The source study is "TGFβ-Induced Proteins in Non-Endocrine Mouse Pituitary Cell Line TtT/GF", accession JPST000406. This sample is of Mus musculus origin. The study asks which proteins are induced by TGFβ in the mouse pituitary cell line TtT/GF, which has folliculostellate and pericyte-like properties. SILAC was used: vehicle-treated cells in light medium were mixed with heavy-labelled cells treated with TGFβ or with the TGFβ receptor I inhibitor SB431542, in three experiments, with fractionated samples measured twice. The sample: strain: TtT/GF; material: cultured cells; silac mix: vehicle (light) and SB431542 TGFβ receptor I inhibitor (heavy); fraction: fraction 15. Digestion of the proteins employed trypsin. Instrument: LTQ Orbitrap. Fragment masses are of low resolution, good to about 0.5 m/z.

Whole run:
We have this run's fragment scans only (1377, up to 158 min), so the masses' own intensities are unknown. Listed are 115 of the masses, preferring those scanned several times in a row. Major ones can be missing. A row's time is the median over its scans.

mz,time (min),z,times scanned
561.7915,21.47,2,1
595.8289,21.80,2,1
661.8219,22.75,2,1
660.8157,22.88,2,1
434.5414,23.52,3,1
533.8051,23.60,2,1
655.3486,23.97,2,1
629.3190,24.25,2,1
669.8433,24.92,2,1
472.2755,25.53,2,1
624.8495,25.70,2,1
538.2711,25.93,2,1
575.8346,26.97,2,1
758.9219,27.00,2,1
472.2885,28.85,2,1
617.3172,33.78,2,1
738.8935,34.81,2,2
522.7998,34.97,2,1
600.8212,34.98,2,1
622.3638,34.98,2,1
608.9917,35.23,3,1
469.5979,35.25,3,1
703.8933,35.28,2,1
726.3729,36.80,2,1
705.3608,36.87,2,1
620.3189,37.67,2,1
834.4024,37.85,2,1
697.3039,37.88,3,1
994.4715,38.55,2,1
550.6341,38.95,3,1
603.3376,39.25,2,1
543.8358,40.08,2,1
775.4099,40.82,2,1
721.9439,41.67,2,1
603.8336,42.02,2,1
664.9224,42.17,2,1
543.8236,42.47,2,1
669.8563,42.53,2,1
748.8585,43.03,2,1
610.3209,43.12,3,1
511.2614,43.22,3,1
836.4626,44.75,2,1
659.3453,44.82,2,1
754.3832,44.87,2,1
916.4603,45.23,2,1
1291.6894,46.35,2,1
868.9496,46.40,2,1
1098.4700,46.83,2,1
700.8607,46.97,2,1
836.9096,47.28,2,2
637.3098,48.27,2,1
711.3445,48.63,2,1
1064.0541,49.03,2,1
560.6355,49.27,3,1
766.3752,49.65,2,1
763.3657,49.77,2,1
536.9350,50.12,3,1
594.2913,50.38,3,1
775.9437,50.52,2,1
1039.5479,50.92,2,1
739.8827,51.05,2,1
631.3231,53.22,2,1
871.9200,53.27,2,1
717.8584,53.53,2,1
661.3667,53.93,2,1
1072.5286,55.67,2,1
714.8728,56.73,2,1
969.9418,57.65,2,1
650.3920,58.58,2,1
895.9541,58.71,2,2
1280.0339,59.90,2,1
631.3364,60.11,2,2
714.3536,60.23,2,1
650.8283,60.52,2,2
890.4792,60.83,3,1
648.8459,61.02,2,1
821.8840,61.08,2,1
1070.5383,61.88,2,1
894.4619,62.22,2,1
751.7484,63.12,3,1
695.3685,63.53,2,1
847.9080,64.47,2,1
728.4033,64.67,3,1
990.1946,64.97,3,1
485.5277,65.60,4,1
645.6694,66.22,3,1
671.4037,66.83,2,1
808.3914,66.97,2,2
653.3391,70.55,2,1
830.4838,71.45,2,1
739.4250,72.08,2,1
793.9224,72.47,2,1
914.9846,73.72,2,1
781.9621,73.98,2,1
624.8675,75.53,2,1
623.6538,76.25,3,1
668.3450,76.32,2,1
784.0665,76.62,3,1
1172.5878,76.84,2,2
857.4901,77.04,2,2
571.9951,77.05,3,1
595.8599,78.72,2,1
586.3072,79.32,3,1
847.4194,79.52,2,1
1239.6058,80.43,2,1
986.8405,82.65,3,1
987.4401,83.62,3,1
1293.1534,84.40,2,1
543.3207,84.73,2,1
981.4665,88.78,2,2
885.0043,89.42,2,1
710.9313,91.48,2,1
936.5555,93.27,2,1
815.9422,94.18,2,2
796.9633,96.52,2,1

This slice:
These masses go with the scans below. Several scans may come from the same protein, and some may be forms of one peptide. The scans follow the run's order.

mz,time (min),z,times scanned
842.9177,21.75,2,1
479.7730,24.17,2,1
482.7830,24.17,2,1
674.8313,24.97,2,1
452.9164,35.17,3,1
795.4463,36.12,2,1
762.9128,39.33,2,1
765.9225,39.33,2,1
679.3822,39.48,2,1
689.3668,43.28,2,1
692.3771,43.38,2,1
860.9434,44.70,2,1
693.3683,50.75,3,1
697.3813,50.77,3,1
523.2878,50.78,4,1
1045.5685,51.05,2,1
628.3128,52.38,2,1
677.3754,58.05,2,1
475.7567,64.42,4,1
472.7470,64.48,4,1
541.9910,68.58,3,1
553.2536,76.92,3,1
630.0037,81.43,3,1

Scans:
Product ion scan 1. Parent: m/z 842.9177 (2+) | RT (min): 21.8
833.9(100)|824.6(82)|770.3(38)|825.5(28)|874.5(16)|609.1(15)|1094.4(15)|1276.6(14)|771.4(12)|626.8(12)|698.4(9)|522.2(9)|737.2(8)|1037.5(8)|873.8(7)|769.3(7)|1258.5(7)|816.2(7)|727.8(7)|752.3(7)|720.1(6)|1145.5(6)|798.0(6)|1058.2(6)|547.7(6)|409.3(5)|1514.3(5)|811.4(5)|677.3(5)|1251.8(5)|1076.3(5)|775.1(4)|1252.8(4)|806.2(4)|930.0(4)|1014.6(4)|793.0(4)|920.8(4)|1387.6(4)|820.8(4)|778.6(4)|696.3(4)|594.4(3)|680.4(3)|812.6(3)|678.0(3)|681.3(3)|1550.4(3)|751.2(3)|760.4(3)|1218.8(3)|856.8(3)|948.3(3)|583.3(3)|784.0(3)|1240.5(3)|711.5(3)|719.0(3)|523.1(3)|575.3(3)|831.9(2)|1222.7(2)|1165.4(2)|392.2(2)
Shortlist:
1. ETTTSAGYHQSIQQK(+6) 0.99
Peak labels: 409.3 y3 | 522.2 y4 | 609.1 y5 | 737.2 y6 | 874.5 y7 | 1037.5 y8 | 1094.4 y9 | 547.7 y9^2 | 1165.4 y10 | 583.3 y10^2 | 626.8 y11^2 | 677.3 y12^2 | 727.8 y13^2 | 811.4 b8 | 948.3 b9 | 1076.3 b10 | 1276.6 b12 | 392.2 y3-NH3 | 1058.2 b10-H2O | 1258.5 b12-H2O | 1387.6 b13-NH3 | 833.9 prec-H2O^2 | 523.1 y4 isotope | 812.6 b8 isotope

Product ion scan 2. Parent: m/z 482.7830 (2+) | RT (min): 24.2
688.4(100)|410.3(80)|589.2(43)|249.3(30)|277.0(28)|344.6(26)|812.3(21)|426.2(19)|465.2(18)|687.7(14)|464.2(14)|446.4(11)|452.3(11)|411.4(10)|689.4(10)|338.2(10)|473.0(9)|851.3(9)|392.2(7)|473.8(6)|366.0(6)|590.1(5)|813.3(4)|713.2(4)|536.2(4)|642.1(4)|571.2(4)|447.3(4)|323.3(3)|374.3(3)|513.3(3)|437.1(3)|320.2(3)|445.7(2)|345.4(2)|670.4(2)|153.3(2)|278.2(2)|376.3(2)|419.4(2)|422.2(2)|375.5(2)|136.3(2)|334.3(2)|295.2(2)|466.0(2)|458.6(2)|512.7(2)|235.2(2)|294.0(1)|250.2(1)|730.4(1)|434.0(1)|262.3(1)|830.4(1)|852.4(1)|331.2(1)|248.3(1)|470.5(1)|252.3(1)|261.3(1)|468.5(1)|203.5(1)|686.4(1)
Shortlist:
1. LYVHEAVK(+6) 0.99
Peak labels: 323.3 y3 | 452.3 y4 | 589.2 y5 | 688.4 y6 | 344.6 y6^2 | 851.3 y7 | 426.2 y7^2 | 277.0 b2 | 513.3 b4 | 642.1 b5 | 713.2 b6 | 812.3 b7 | 571.2 y5-H2O | 670.4 y6-H2O | 590.1 y5 isotope | 689.4 y6 isotope | 813.3 b7 isotope | 852.4 y7 isotope

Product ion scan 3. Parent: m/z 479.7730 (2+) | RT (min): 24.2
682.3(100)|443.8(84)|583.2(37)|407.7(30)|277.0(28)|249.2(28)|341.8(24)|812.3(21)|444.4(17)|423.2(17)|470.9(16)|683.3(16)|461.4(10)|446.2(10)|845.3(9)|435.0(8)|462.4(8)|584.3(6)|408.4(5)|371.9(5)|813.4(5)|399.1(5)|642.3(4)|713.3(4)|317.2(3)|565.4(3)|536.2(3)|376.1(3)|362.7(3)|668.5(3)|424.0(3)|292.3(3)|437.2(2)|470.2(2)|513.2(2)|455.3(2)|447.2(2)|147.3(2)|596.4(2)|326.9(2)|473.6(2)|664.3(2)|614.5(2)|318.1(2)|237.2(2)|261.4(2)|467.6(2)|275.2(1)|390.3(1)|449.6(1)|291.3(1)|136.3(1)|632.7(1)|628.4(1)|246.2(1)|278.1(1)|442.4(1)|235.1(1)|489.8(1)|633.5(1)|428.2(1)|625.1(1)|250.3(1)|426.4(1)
Against scan 2, the neutral mass is about 6.02 Da lighter. The peaks in common include that scan's b2, b4, b5, b6 and b7. Shifted by that mass, divided by the ion's charge: scan 2's y3 to 317.2, y4 to 446.2, y5 to 583.2, y6 to 682.3, y6^2 to 341.8.
Shortlist:
1. LYVHEAVK 0.99
Peak labels: 317.2 y3 | 446.2 y4 | 583.2 y5 | 292.3 y5^2 | 682.3 y6 | 341.8 y6^2 | 845.3 y7 | 423.2 y7^2 | 277.0 b2 | 376.1 b3 | 513.2 b4 | 642.3 b5 | 713.3 b6 | 812.3 b7 | 565.4 y5-H2O | 249.2 a2 | 470.9 prec-H2O^2 | 447.2 y4 isotope | 584.3 y5 isotope | 683.3 y6 isotope | 813.4 b7 isotope

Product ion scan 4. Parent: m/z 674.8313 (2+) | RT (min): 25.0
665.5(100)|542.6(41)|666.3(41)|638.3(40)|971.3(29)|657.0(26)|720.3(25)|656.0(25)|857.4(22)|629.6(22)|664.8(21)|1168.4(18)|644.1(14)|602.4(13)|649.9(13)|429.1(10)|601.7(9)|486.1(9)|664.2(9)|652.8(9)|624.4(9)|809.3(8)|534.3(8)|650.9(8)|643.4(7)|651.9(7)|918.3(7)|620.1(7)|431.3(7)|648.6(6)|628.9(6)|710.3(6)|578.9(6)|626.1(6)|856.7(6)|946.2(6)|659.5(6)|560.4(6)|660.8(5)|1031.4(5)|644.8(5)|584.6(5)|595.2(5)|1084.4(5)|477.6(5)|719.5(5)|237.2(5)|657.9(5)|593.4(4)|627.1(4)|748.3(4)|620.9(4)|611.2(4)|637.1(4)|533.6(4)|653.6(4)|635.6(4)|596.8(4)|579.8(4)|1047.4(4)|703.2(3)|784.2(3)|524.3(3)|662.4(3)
Shortlist:
1. TYLNHC(cam)ELHR(+6) 0.99
Peak labels: 431.3 y3 | 560.4 y4 | 720.3 y5 | 857.4 y6 | 429.1 y6^2 | 971.3 y7 | 486.1 y7^2 | 1084.4 y8 | 542.6 y8^2 | 624.4 y9^2 | 918.3 b7 | 1031.4 b8 | 1168.4 b9 | 703.2 y5-NH3 | 611.2 b5-H2O | 237.2 a2 | 665.5 prec-H2O^2

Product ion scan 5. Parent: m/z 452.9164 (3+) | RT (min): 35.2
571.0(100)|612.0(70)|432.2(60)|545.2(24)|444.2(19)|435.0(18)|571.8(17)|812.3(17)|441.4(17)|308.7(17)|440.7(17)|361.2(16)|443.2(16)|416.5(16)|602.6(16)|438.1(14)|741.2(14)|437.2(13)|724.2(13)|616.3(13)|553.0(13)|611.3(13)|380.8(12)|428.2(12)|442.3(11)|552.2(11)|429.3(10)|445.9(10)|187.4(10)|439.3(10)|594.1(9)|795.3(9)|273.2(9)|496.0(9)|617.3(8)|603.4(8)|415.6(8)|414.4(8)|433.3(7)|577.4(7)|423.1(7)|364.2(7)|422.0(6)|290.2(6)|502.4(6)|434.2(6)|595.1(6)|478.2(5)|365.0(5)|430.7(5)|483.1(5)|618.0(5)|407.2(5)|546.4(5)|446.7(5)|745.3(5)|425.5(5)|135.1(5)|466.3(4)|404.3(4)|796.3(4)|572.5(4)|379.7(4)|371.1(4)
Shortlist:
1. K(+6)SNFEEALAAHK(+6) 0.99
Peak labels: 290.2 y2 | 361.2 y3 | 432.2 y4 | 545.2 y5 | 273.2 y5^2 | 616.3 y6 | 308.7 y6^2 | 745.3 y7 | 438.1 y8^2 | 612.0 y11^2 | 741.2 b6 | 371.1 b6^2 | 812.3 b7 | 135.1 y1-H2O | 433.3 y4 isotope | 546.4 y5 isotope

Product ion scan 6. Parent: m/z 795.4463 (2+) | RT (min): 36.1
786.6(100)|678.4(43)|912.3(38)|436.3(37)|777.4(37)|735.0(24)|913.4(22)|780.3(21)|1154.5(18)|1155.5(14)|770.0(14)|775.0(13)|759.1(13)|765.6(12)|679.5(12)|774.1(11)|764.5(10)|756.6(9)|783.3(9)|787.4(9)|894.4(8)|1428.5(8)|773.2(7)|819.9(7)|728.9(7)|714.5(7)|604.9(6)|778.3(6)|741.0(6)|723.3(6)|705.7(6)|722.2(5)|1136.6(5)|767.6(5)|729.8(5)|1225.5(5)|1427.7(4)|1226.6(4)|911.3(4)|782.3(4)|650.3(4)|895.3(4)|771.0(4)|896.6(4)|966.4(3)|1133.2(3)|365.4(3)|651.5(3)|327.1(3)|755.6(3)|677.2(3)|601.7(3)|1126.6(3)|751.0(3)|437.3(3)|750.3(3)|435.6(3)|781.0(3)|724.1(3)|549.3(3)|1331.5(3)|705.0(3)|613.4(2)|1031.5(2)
Shortlist:
1. R(+6)PVVTTHDLEAPSR(+6) 0.40
Peak labels: 436.3 y4 | 678.4 y6 | 1031.5 y9 | 1427.7 y13 | 714.5 y13^2 | 912.3 b8 | 1154.5 b10 | 1225.5 b11 | 780.3 b7-NH3 | 894.4 b8-H2O | 1136.6 b10-H2O | 1126.6 a10 | 786.6 prec-H2O^2 | 437.3 y4 isotope | 679.5 y6 isotope | 913.4 b8 isotope | 1155.5 b10 isotope | 1226.6 b11 isotope

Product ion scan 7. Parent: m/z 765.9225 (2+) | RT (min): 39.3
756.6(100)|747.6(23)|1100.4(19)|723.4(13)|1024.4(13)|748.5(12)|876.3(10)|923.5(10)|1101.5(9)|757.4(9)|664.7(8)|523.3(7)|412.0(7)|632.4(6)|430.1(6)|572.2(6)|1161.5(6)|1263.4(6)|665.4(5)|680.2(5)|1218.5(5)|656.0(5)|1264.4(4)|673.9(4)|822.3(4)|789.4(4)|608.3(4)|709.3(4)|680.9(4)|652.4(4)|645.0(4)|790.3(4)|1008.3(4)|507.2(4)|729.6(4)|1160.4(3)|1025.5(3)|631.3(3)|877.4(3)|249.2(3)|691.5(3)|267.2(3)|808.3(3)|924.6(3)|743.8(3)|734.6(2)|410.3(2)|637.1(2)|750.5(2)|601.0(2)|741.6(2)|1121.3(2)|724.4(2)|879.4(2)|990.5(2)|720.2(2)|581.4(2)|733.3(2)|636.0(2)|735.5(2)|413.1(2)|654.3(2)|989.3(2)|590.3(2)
Shortlist:
1. LAQGHTTVAELTQR(+6) 0.99
Peak labels: 410.3 y3 | 523.3 y4 | 652.4 y5 | 723.4 y6 | 923.5 y8 | 1024.4 y9 | 1161.5 y10 | 1218.5 y11 | 673.9 y12^2 | 507.2 b5 | 608.3 b6 | 709.3 b7 | 808.3 b8 | 879.4 b9 | 664.7 y12-H2O^2 | 590.3 b6-H2O | 990.5 b10-H2O | 756.6 prec-H2O^2 | 724.4 y6 isotope | 924.6 y8 isotope | 1025.5 y9 isotope

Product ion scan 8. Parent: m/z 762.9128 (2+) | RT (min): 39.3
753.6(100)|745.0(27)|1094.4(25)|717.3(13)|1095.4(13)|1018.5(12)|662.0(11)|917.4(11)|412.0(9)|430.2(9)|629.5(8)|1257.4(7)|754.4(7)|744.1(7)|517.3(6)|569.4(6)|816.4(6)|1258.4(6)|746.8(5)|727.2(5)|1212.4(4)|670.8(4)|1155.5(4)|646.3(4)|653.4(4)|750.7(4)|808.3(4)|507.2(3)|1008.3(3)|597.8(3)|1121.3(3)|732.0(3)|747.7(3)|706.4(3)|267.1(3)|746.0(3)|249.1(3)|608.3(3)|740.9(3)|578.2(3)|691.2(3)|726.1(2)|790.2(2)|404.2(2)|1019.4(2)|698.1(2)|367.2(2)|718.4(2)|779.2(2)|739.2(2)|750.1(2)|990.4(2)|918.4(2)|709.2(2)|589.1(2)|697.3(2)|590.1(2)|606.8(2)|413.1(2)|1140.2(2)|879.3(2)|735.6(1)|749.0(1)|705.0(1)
Against scan 7, this peptide measures about 6.02 Da lighter. Shared peaks include that scan's b5, b6 and b8. Moved by the same mass: that scan's y3 to 404.2, y4 to 517.3, y5 to 646.3, y6 to 717.3, y8 to 917.4.
Shortlist:
1. LAQGHTTVAELTQR 0.99
Peak labels: 404.2 y3 | 517.3 y4 | 646.3 y5 | 717.3 y6 | 816.4 y7 | 917.4 y8 | 1018.5 y9 | 1155.5 y10 | 578.2 y10^2 | 670.8 y12^2 | 706.4 y13^2 | 507.2 b5 | 608.3 b6 | 808.3 b8 | 1008.3 b10 | 662.0 y12-H2O^2 | 691.2 b7-H2O | 753.6 prec-H2O^2 | 718.4 y6 isotope | 918.4 y8 isotope | 1019.4 y9 isotope

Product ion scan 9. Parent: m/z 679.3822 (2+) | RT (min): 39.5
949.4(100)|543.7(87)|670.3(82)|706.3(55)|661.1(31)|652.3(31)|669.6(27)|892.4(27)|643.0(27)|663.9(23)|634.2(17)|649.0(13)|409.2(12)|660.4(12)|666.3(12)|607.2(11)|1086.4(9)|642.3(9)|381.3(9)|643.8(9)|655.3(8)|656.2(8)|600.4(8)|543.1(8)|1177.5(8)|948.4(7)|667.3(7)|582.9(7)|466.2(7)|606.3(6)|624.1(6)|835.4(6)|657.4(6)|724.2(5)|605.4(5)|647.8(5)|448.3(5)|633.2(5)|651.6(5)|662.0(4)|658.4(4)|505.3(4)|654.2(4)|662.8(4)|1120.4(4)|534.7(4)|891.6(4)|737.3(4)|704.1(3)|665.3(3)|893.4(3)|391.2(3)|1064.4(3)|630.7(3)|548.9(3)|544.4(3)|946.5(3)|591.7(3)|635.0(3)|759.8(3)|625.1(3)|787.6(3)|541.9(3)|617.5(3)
Shortlist:
1. ASLHGGEPTTIIR(+6) 0.99
Peak labels: 706.3 y6 | 835.4 y7 | 892.4 y8 | 949.4 y9 | 1086.4 y10 | 543.7 y10^2 | 600.4 y11^2 | 409.2 b4 | 466.2 b5 | 652.3 b7 | 1064.4 b11 | 1177.5 b12 | 391.2 b4-H2O | 448.3 b5-H2O | 634.2 b7-H2O | 670.3 prec-H2O^2 | 635.0 b7-H2O isotope | 893.4 y8 isotope

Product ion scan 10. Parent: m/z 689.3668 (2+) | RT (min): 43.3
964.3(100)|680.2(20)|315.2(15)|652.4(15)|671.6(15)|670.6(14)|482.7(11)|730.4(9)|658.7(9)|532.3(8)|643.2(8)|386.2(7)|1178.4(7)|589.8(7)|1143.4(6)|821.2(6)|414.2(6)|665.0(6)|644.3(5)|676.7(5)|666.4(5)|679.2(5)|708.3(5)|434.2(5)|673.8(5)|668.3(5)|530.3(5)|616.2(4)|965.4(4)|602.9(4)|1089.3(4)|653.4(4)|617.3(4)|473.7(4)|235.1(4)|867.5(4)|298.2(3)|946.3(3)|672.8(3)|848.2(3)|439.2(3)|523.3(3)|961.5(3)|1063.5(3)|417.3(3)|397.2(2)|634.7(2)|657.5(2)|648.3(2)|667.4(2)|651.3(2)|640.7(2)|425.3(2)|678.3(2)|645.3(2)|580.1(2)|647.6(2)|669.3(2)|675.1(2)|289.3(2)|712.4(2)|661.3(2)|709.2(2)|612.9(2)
Shortlist:
1. AQDVPHSLLQGGR 0.99
Peak labels: 417.3 y4 | 530.3 y5 | 643.2 y6 | 730.4 y7 | 867.5 y8 | 434.2 y8^2 | 964.3 y9 | 482.7 y9^2 | 1063.5 y10 | 532.3 y10^2 | 1178.4 y11 | 589.8 y11^2 | 315.2 b3 | 414.2 b4 | 648.3 b6 | 848.2 b8 | 961.5 b9 | 946.3 y9-H2O | 397.2 b4-NH3 | 386.2 a4 | 680.2 prec-H2O^2 | 965.4 y9 isotope

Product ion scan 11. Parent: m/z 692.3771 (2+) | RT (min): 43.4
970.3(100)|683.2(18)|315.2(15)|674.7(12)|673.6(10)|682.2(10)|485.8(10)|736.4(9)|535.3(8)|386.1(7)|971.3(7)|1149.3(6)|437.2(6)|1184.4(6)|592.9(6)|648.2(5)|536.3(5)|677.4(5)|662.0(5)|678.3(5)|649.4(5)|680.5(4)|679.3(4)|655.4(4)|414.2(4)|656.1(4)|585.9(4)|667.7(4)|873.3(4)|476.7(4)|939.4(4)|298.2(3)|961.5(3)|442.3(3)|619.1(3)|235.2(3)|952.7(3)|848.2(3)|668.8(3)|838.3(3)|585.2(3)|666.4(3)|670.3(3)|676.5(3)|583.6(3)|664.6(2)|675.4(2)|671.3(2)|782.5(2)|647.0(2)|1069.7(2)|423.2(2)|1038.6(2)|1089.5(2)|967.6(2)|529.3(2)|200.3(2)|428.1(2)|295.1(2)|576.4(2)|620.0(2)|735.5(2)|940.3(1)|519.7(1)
Compared with scan 10, the neutral mass is about 6.02 Da heavier. The peaks in common include that scan's b3, b4, b6 and b9. Moved by the same mass, divided by the ion's charge: that scan's y4 to 423.2, y7 to 736.4, y9 to 970.3, y9^2 to 485.8, y10 to 1069.7.
Shortlist:
1. AQDVPHSLLQGGR(+6) 0.99
Peak labels: 295.1 y3 | 423.2 y4 | 736.4 y7 | 970.3 y9 | 485.8 y9^2 | 1069.7 y10 | 535.3 y10^2 | 315.2 b3 | 414.2 b4 | 648.2 b6 | 735.5 b7 | 961.5 b9 | 1089.5 b10 | 952.7 y9-H2O | 298.2 b3-NH3 | 683.2 prec-H2O^2 | 971.3 y9 isotope

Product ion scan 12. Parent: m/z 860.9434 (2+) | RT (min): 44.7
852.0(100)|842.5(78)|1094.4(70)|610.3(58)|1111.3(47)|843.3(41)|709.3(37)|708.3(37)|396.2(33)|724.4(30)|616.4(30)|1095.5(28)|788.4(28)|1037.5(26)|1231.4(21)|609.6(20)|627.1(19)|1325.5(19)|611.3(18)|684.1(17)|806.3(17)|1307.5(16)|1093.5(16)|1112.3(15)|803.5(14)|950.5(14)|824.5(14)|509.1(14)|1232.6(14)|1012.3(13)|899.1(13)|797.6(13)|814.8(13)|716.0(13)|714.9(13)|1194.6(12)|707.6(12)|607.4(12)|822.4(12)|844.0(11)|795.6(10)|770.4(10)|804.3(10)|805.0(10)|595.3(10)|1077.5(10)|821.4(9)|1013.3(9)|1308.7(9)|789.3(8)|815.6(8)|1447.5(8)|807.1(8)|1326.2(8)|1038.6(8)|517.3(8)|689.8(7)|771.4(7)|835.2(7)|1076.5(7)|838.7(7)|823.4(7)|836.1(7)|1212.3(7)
Shortlist:
1. LC(cam)TDHGSQLVTITNR(+6) 0.99
Peak labels: 396.2 y3 | 509.1 y4 | 610.3 y5 | 709.3 y6 | 822.4 y7 | 950.5 y8 | 1037.5 y9 | 1094.4 y10 | 1231.4 y11 | 616.4 y11^2 | 1447.5 y13 | 724.4 y13^2 | 627.1 b5 | 684.1 b6 | 899.1 b8 | 1012.3 b9 | 1111.3 b10 | 1212.3 b11 | 1325.5 b12 | 1076.5 y10-H2O | 1077.5 y10-NH3 | 1093.5 b10-H2O | 1307.5 b12-H2O | 852.0 prec-H2O^2 | 611.3 y5 isotope | 823.4 y7 isotope | 1013.3 b9 isotope | 1038.6 y9 isotope | 1095.5 y10 isotope | 1112.3 b10 isotope | 1232.6 y11 isotope

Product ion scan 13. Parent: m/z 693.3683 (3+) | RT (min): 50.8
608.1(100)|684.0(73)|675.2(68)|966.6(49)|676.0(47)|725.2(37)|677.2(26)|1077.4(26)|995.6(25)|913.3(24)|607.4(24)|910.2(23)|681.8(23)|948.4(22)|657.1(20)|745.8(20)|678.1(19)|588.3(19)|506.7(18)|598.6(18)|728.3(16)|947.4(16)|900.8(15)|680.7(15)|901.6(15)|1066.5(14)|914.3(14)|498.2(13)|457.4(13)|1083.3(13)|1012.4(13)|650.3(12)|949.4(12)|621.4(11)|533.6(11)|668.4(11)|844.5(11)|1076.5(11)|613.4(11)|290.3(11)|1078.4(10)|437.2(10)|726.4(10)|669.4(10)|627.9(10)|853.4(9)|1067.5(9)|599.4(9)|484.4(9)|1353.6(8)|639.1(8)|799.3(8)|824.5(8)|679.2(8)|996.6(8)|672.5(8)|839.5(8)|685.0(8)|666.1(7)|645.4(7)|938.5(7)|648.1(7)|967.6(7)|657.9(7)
Shortlist:
1. IMRPDDANVAGNVHGGTILK 0.99
Peak labels: 588.3 y6 | 725.2 y7 | 824.5 y8 | 938.5 y9 | 995.6 y10 | 839.5 y17^2 | 613.4 b5 | 728.3 b6 | 799.3 b7 | 913.3 b8 | 457.4 b8^2 | 1012.4 b9 | 506.7 b9^2 | 627.9 b12^2 | 1353.6 b13 | 745.8 b14^2 | 853.4 b17^2 | 910.2 b18^2 | 966.6 b19^2 | 668.4 b13-H2O^2 | 844.5 b17-H2O^2 | 498.2 b4 or y10^2 | 1066.5 y11 or b10-NH3 | 914.3 b8 isotope | 996.6 y10 isotope

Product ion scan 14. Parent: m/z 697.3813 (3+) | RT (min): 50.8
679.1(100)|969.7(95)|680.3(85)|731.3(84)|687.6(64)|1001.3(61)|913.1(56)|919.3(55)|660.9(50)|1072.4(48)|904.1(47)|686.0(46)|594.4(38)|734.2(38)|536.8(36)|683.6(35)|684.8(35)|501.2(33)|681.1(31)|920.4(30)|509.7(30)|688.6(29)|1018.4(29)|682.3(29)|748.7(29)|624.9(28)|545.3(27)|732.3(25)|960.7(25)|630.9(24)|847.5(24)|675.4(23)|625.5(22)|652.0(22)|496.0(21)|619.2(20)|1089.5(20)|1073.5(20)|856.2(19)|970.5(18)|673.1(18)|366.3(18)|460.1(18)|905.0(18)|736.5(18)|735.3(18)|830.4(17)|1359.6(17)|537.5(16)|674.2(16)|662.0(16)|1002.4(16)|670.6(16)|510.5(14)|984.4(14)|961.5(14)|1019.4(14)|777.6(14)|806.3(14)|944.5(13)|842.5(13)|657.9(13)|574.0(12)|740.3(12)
Shortlist:
1. IMR(+6)PDDANVAGNVHGGTILK(+6) 0.99
Peak labels: 594.4 y6 | 731.3 y7 | 366.3 y7^2 | 830.4 y8 | 944.5 y9 | 501.2 y10^2 | 1072.4 y11 | 536.8 y11^2 | 679.1 y14^2 | 736.5 y15^2 | 842.5 y17^2 | 619.2 b5 | 734.2 b6 | 919.3 b8 | 460.1 b8^2 | 1018.4 b9 | 509.7 b9^2 | 1089.5 b10 | 545.3 b10^2 | 630.9 b12^2 | 1359.6 b13 | 748.7 b14^2 | 806.3 b16^2 | 856.2 b17^2 | 913.1 b18^2 | 969.7 b19^2 | 984.4 y10-NH3 | 847.5 b17-H2O^2 | 1001.3 y10 or b9-NH3 | 732.3 y7 isotope | 735.3 b6 isotope | 920.4 b8 isotope | 1019.4 b9 isotope | 1073.5 y11 isotope

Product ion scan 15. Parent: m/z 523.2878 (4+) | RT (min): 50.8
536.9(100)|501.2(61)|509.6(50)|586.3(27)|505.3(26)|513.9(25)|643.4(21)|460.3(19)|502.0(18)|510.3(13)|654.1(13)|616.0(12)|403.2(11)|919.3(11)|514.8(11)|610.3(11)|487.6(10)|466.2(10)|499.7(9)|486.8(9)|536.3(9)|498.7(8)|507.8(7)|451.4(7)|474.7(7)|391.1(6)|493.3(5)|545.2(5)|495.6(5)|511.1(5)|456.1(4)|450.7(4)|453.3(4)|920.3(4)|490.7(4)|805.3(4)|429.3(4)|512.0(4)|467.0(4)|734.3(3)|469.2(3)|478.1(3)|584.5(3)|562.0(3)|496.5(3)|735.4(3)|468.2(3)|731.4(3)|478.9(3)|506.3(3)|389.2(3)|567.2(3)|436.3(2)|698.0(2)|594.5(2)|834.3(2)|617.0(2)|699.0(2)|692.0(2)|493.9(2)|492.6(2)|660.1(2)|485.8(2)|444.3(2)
The same neutral mass as scan 14, at another charge and at about the same time. The peaks in common include that scan's b6, b8, b8^2, b9^2, y6, y7, y10^2 and y11^2.
Shortlist:
1. IMR(+6)PDDANVAGNVHGGTILK(+6) 0.99
Peak labels: 594.5 y6 | 731.4 y7 | 501.2 y10^2 | 536.9 y11^2 | 586.3 y12^2 | 643.4 y13^2 | 734.3 b6 | 805.3 b7 | 403.2 b7^2 | 919.3 b8 | 460.3 b8^2 | 509.6 b9^2 | 920.3 b8 isotope

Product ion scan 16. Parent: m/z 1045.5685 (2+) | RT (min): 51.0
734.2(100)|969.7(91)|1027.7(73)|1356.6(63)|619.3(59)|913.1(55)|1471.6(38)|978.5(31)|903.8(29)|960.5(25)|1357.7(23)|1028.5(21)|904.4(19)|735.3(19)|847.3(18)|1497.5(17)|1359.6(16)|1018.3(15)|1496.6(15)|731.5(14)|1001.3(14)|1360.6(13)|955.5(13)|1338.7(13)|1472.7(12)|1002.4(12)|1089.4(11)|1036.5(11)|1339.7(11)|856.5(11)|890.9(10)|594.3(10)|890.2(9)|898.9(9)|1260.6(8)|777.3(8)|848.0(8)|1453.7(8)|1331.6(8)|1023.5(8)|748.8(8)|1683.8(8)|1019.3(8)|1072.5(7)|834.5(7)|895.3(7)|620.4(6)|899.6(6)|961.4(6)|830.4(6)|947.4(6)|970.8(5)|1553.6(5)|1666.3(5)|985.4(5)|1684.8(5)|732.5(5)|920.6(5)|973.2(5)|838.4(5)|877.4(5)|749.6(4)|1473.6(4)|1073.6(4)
Same neutral mass as scan 15, at another charge and at about the same time. The peaks in common include that scan's b6, y6 and y7.
Shortlist:
1. IMR(+6)PDDANVAGNVHGGTILK(+6) 0.99
Peak labels: 594.3 y6 | 731.5 y7 | 830.4 y8 | 1072.5 y11 | 1356.6 y14 | 1471.6 y15 | 1683.8 y17 | 619.3 b5 | 734.2 b6 | 1018.3 b9 | 1089.4 b10 | 1260.6 b12 | 1359.6 b13 | 1496.6 b14 | 748.8 b14^2 | 1553.6 b15 | 856.5 b17^2 | 913.1 b18^2 | 969.7 b19^2 | 1453.7 y15-H2O | 1331.6 a13 | 777.3 a7 or b15^2 | 1001.3 b9-NH3 or y10 | 1036.5 prec-H2O^2 | 620.4 b5 isotope | 732.5 y7 isotope | 735.3 b6 isotope | 1019.3 b9 isotope | 1073.6 y11 isotope | 1357.7 y14 isotope | 1360.6 b13 isotope | 1472.7 y15 isotope | 1684.8 y17 isotope

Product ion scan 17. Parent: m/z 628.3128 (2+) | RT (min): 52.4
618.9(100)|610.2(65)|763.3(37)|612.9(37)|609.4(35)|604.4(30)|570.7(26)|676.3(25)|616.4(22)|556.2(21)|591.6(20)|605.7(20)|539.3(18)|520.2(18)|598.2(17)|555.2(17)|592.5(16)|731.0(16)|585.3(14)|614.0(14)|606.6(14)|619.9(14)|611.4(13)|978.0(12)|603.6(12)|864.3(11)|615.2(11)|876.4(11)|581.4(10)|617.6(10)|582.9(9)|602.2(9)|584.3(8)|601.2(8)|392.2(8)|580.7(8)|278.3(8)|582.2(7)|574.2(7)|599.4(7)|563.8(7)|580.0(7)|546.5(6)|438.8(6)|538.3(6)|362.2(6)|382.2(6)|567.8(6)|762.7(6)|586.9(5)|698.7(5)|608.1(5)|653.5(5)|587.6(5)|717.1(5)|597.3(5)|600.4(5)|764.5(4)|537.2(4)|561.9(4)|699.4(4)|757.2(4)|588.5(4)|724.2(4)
Shortlist:
1. DTYLSHFNPR(+6) 0.99
Peak labels: 278.3 y2 | 392.2 y3 | 539.3 y4 | 676.3 y5 | 763.3 y6 | 382.2 y6^2 | 876.4 y7 | 438.8 y7^2 | 520.2 y8^2 | 570.7 y9^2 | 717.1 b6 | 864.3 b7 | 362.2 b3-H2O | 618.9 prec-H2O^2 | 764.5 y6 isotope

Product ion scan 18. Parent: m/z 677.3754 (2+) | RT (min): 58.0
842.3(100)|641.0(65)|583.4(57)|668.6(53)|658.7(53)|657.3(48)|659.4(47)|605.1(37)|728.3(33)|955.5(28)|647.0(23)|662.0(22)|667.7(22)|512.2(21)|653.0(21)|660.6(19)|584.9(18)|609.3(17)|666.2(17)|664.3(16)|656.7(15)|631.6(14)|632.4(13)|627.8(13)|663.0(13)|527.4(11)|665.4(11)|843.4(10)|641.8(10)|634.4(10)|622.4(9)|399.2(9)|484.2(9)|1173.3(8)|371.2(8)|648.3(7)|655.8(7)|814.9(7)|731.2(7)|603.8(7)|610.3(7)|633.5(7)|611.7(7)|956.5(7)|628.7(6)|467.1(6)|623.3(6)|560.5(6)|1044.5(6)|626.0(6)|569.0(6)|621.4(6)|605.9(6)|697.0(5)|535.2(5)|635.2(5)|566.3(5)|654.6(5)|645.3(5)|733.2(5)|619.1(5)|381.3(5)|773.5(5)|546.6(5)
Shortlist:
1. MGPLINAPHLER(+6) 0.99
Peak labels: 657.3 y5 | 728.3 y6 | 842.3 y7 | 955.5 y8 | 583.4 y10^2 | 399.2 b4 | 512.2 b5 | 1044.5 b10 | 381.3 b4-H2O | 609.3 b6-NH3 | 371.2 a4 | 484.2 a5 | 668.6 prec-H2O^2 | 610.3 b6-NH3 isotope | 843.4 y7 isotope | 956.5 y8 isotope

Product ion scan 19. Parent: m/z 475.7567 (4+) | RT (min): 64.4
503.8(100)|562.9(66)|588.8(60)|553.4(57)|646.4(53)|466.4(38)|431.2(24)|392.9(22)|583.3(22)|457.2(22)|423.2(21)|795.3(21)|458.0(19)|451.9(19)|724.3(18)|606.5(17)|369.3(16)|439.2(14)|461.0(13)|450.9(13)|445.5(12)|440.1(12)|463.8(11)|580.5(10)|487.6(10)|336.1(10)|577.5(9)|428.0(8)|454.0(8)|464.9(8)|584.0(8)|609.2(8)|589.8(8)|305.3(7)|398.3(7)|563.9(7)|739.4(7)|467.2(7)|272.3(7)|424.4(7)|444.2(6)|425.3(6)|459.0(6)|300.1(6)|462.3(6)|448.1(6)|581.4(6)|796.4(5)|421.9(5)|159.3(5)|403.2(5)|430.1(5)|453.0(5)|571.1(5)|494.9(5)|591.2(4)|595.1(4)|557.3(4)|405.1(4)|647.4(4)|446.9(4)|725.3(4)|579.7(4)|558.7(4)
Shortlist:
1. HATLWDAVGHR(+6)PVWDK(+6) 0.99
Peak labels: 454.0 y3 | 503.8 y8^2 | 369.3 y9^3 | 588.8 y10^2 | 392.9 y10^3 | 646.4 y11^2 | 739.4 y12^2 | 423.2 b4 | 609.2 b5 | 724.3 b6 | 795.3 b7 | 405.1 b4-H2O | 591.2 b5-H2O | 553.4 y9^2 or y4 | 725.3 b6 isotope | 796.4 b7 isotope

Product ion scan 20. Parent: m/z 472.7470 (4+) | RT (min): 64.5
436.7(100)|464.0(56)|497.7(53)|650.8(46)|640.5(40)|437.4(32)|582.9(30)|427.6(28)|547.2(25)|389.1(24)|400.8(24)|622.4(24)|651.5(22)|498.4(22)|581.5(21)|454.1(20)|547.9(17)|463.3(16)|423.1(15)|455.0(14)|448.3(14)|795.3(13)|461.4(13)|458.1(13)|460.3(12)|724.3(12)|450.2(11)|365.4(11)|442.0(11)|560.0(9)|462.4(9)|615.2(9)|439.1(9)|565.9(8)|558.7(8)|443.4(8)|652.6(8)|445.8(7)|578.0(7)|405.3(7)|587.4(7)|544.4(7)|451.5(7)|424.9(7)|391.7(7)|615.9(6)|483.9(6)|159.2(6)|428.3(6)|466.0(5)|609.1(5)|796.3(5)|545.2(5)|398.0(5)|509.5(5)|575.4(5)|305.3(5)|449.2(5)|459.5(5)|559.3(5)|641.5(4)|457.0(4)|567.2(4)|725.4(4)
Compared with scan 19, the neutral mass is about 12.04 Da lighter. Recurring here: scan 19's b4, b6 and b7. Moved by the same mass, divided by the ion's charge: that scan's y8^2 to 497.7, y9^3 to 365.4, y10^2 to 582.9, y11^2 to 640.5.
Shortlist:
1. HATLWDAVGHRPVWDK 0.99
Peak labels: 547.2 y4 | 400.8 y6^2 | 497.7 y8^2 | 365.4 y9^3 | 582.9 y10^2 | 640.5 y11^2 | 423.1 b4 | 724.3 b6 | 795.3 b7 | 389.1 y10^3 or b7-H2O^2 | 159.2 immonium W | 725.4 b6 isotope | 796.3 b7 isotope

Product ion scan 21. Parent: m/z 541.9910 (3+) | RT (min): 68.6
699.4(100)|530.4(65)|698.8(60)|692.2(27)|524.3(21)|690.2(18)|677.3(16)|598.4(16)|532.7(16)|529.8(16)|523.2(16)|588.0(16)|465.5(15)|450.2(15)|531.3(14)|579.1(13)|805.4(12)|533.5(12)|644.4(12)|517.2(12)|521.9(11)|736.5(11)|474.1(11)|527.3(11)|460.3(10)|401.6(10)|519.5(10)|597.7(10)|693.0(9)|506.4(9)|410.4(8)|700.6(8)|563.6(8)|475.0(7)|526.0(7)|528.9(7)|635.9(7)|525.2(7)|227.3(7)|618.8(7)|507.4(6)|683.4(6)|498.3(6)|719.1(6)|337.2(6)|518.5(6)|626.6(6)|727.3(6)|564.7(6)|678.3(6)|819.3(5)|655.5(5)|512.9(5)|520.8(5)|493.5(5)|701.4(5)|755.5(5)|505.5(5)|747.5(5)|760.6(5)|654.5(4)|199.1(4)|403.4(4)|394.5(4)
Shortlist:
1. LPHLAGTEQNLLLAK(+6) 0.99
Peak labels: 337.2 y3 | 450.2 y4 | 677.3 y6 | 805.4 y7 | 403.4 y7^2 | 690.2 b7 | 819.3 b8 | 410.4 b8^2 | 474.1 b9^2 | 588.0 b11^2 | 644.4 b12^2 | 736.5 b14^2 | 698.8 y13-H2O^2 or y13-NH3^2 | 678.3 y6 isotope

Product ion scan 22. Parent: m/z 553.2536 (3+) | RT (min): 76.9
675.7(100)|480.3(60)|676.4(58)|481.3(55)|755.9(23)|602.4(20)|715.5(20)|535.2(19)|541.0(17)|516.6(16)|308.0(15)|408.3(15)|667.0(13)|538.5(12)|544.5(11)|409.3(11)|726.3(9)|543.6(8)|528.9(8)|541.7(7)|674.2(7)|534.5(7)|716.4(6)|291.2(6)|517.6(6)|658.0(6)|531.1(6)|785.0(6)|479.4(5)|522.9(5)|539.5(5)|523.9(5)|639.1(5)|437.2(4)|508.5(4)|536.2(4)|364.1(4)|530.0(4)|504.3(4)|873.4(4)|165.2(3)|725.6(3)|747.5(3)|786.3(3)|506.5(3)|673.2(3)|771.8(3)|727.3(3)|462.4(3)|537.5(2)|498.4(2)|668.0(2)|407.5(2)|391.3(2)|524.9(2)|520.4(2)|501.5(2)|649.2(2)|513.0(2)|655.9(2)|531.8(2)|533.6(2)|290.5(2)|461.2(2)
Shortlist:
1. FC(cam)FSNEFSTFTHK(+6) 0.99
Peak labels: 391.3 y3 | 538.5 y4 | 726.3 y6 | 873.4 y7 | 602.4 y10^2 | 755.9 y12^2 | 308.0 b2 | 667.0 y11-H2O^2 | 675.7 y11^2 or b11-H2O^2 | 539.5 y4 isotope | 727.3 y6 isotope

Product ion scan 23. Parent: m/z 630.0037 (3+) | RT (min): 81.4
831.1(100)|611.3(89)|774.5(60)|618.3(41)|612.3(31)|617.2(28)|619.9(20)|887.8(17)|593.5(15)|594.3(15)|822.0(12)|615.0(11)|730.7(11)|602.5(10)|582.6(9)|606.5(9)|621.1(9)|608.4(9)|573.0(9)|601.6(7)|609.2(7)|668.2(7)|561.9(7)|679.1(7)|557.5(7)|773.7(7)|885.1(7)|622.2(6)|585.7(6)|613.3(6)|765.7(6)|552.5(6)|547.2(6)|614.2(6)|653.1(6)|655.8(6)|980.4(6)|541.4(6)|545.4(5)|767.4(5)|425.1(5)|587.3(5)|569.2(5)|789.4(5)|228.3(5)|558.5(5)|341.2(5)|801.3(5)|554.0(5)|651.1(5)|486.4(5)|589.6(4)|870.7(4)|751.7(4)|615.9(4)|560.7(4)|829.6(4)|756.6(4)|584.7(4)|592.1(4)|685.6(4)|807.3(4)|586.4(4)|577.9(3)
Shortlist:
1. LNLSC(cam)IHSPVVNELMR(+6) 0.98
Peak labels: 425.1 y3 | 767.4 y6 | 730.7 y12^2 | 774.5 y13^2 | 831.1 y14^2 | 887.8 y15^2 | 228.3 b2 | 341.2 b3 | 822.0 y14-H2O^2

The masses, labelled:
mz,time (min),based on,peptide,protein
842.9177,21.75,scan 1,ETTTSAGYHQSIQQK(+6),Naalad2
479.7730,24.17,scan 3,LYVHEAVK,Plec
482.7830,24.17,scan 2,LYVHEAVK(+6),Plec
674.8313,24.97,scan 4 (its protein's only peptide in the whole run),TYLNHC(cam)ELHR(+6),Fstl1 (rests on one peptide)
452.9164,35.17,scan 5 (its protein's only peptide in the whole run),K(+6)SNFEEALAAHK(+6),P4hb (rests on one peptide)
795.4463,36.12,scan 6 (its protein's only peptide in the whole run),R(+6)PVVTTHDLEAPSR(+6) (only a guess),"Map1s, if the peptide is right (rests on one peptide)"
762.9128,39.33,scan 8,LAQGHTTVAELTQR,Plec
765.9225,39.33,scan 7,LAQGHTTVAELTQR(+6),Plec
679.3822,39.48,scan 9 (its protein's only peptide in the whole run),ASLHGGEPTTIIR(+6),Nid1 (rests on one peptide)
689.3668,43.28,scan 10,AQDVPHSLLQGGR,Nes
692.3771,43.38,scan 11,AQDVPHSLLQGGR(+6),Nes
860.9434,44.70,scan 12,LC(cam)TDHGSQLVTITNR(+6),Mrc2
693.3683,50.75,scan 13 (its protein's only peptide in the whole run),IMRPDDANVAGNVHGGTILK,Acot7 (rests on one peptide)
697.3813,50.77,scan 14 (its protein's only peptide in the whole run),IMR(+6)PDDANVAGNVHGGTILK(+6),Acot7 (rests on one peptide)
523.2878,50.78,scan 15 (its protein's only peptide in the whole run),IMR(+6)PDDANVAGNVHGGTILK(+6),Acot7 (rests on one peptide)
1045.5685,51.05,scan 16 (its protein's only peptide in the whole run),IMR(+6)PDDANVAGNVHGGTILK(+6),Acot7 (rests on one peptide)
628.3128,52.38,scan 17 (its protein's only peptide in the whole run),DTYLSHFNPR(+6),Nnmt (rests on one peptide)
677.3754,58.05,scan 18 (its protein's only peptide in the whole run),MGPLINAPHLER(+6),Aldh9a1 (rests on one peptide)
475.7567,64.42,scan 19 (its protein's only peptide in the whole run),HATLWDAVGHR(+6)PVWDK(+6),Eml1 (rests on one peptide)
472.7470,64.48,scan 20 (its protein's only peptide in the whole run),HATLWDAVGHRPVWDK,Eml1 (rests on one peptide)
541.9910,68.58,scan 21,LPHLAGTEQNLLLAK(+6),Naalad2
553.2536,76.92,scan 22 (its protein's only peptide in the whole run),FC(cam)FSNEFSTFTHK(+6),Tmed7 (rests on one peptide)
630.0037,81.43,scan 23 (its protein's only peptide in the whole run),LNLSC(cam)IHSPVVNELMR(+6),Nop58 (rests on one peptide)

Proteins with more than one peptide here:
- Scans 1 and 21: 2 peptides of N-acetylated-alpha-linked acidic dipeptidase 2 (Naalad2, Q9CZR2). These scans cover residues 36-50 and 70-84 of its 740 residues.
- Scans 2, 3, 7 and 8: 2 peptides of Plectin (Plec, Q9QXS1). These scans cover residues 2816-2829 and 3551-3558 of its 4691 residues.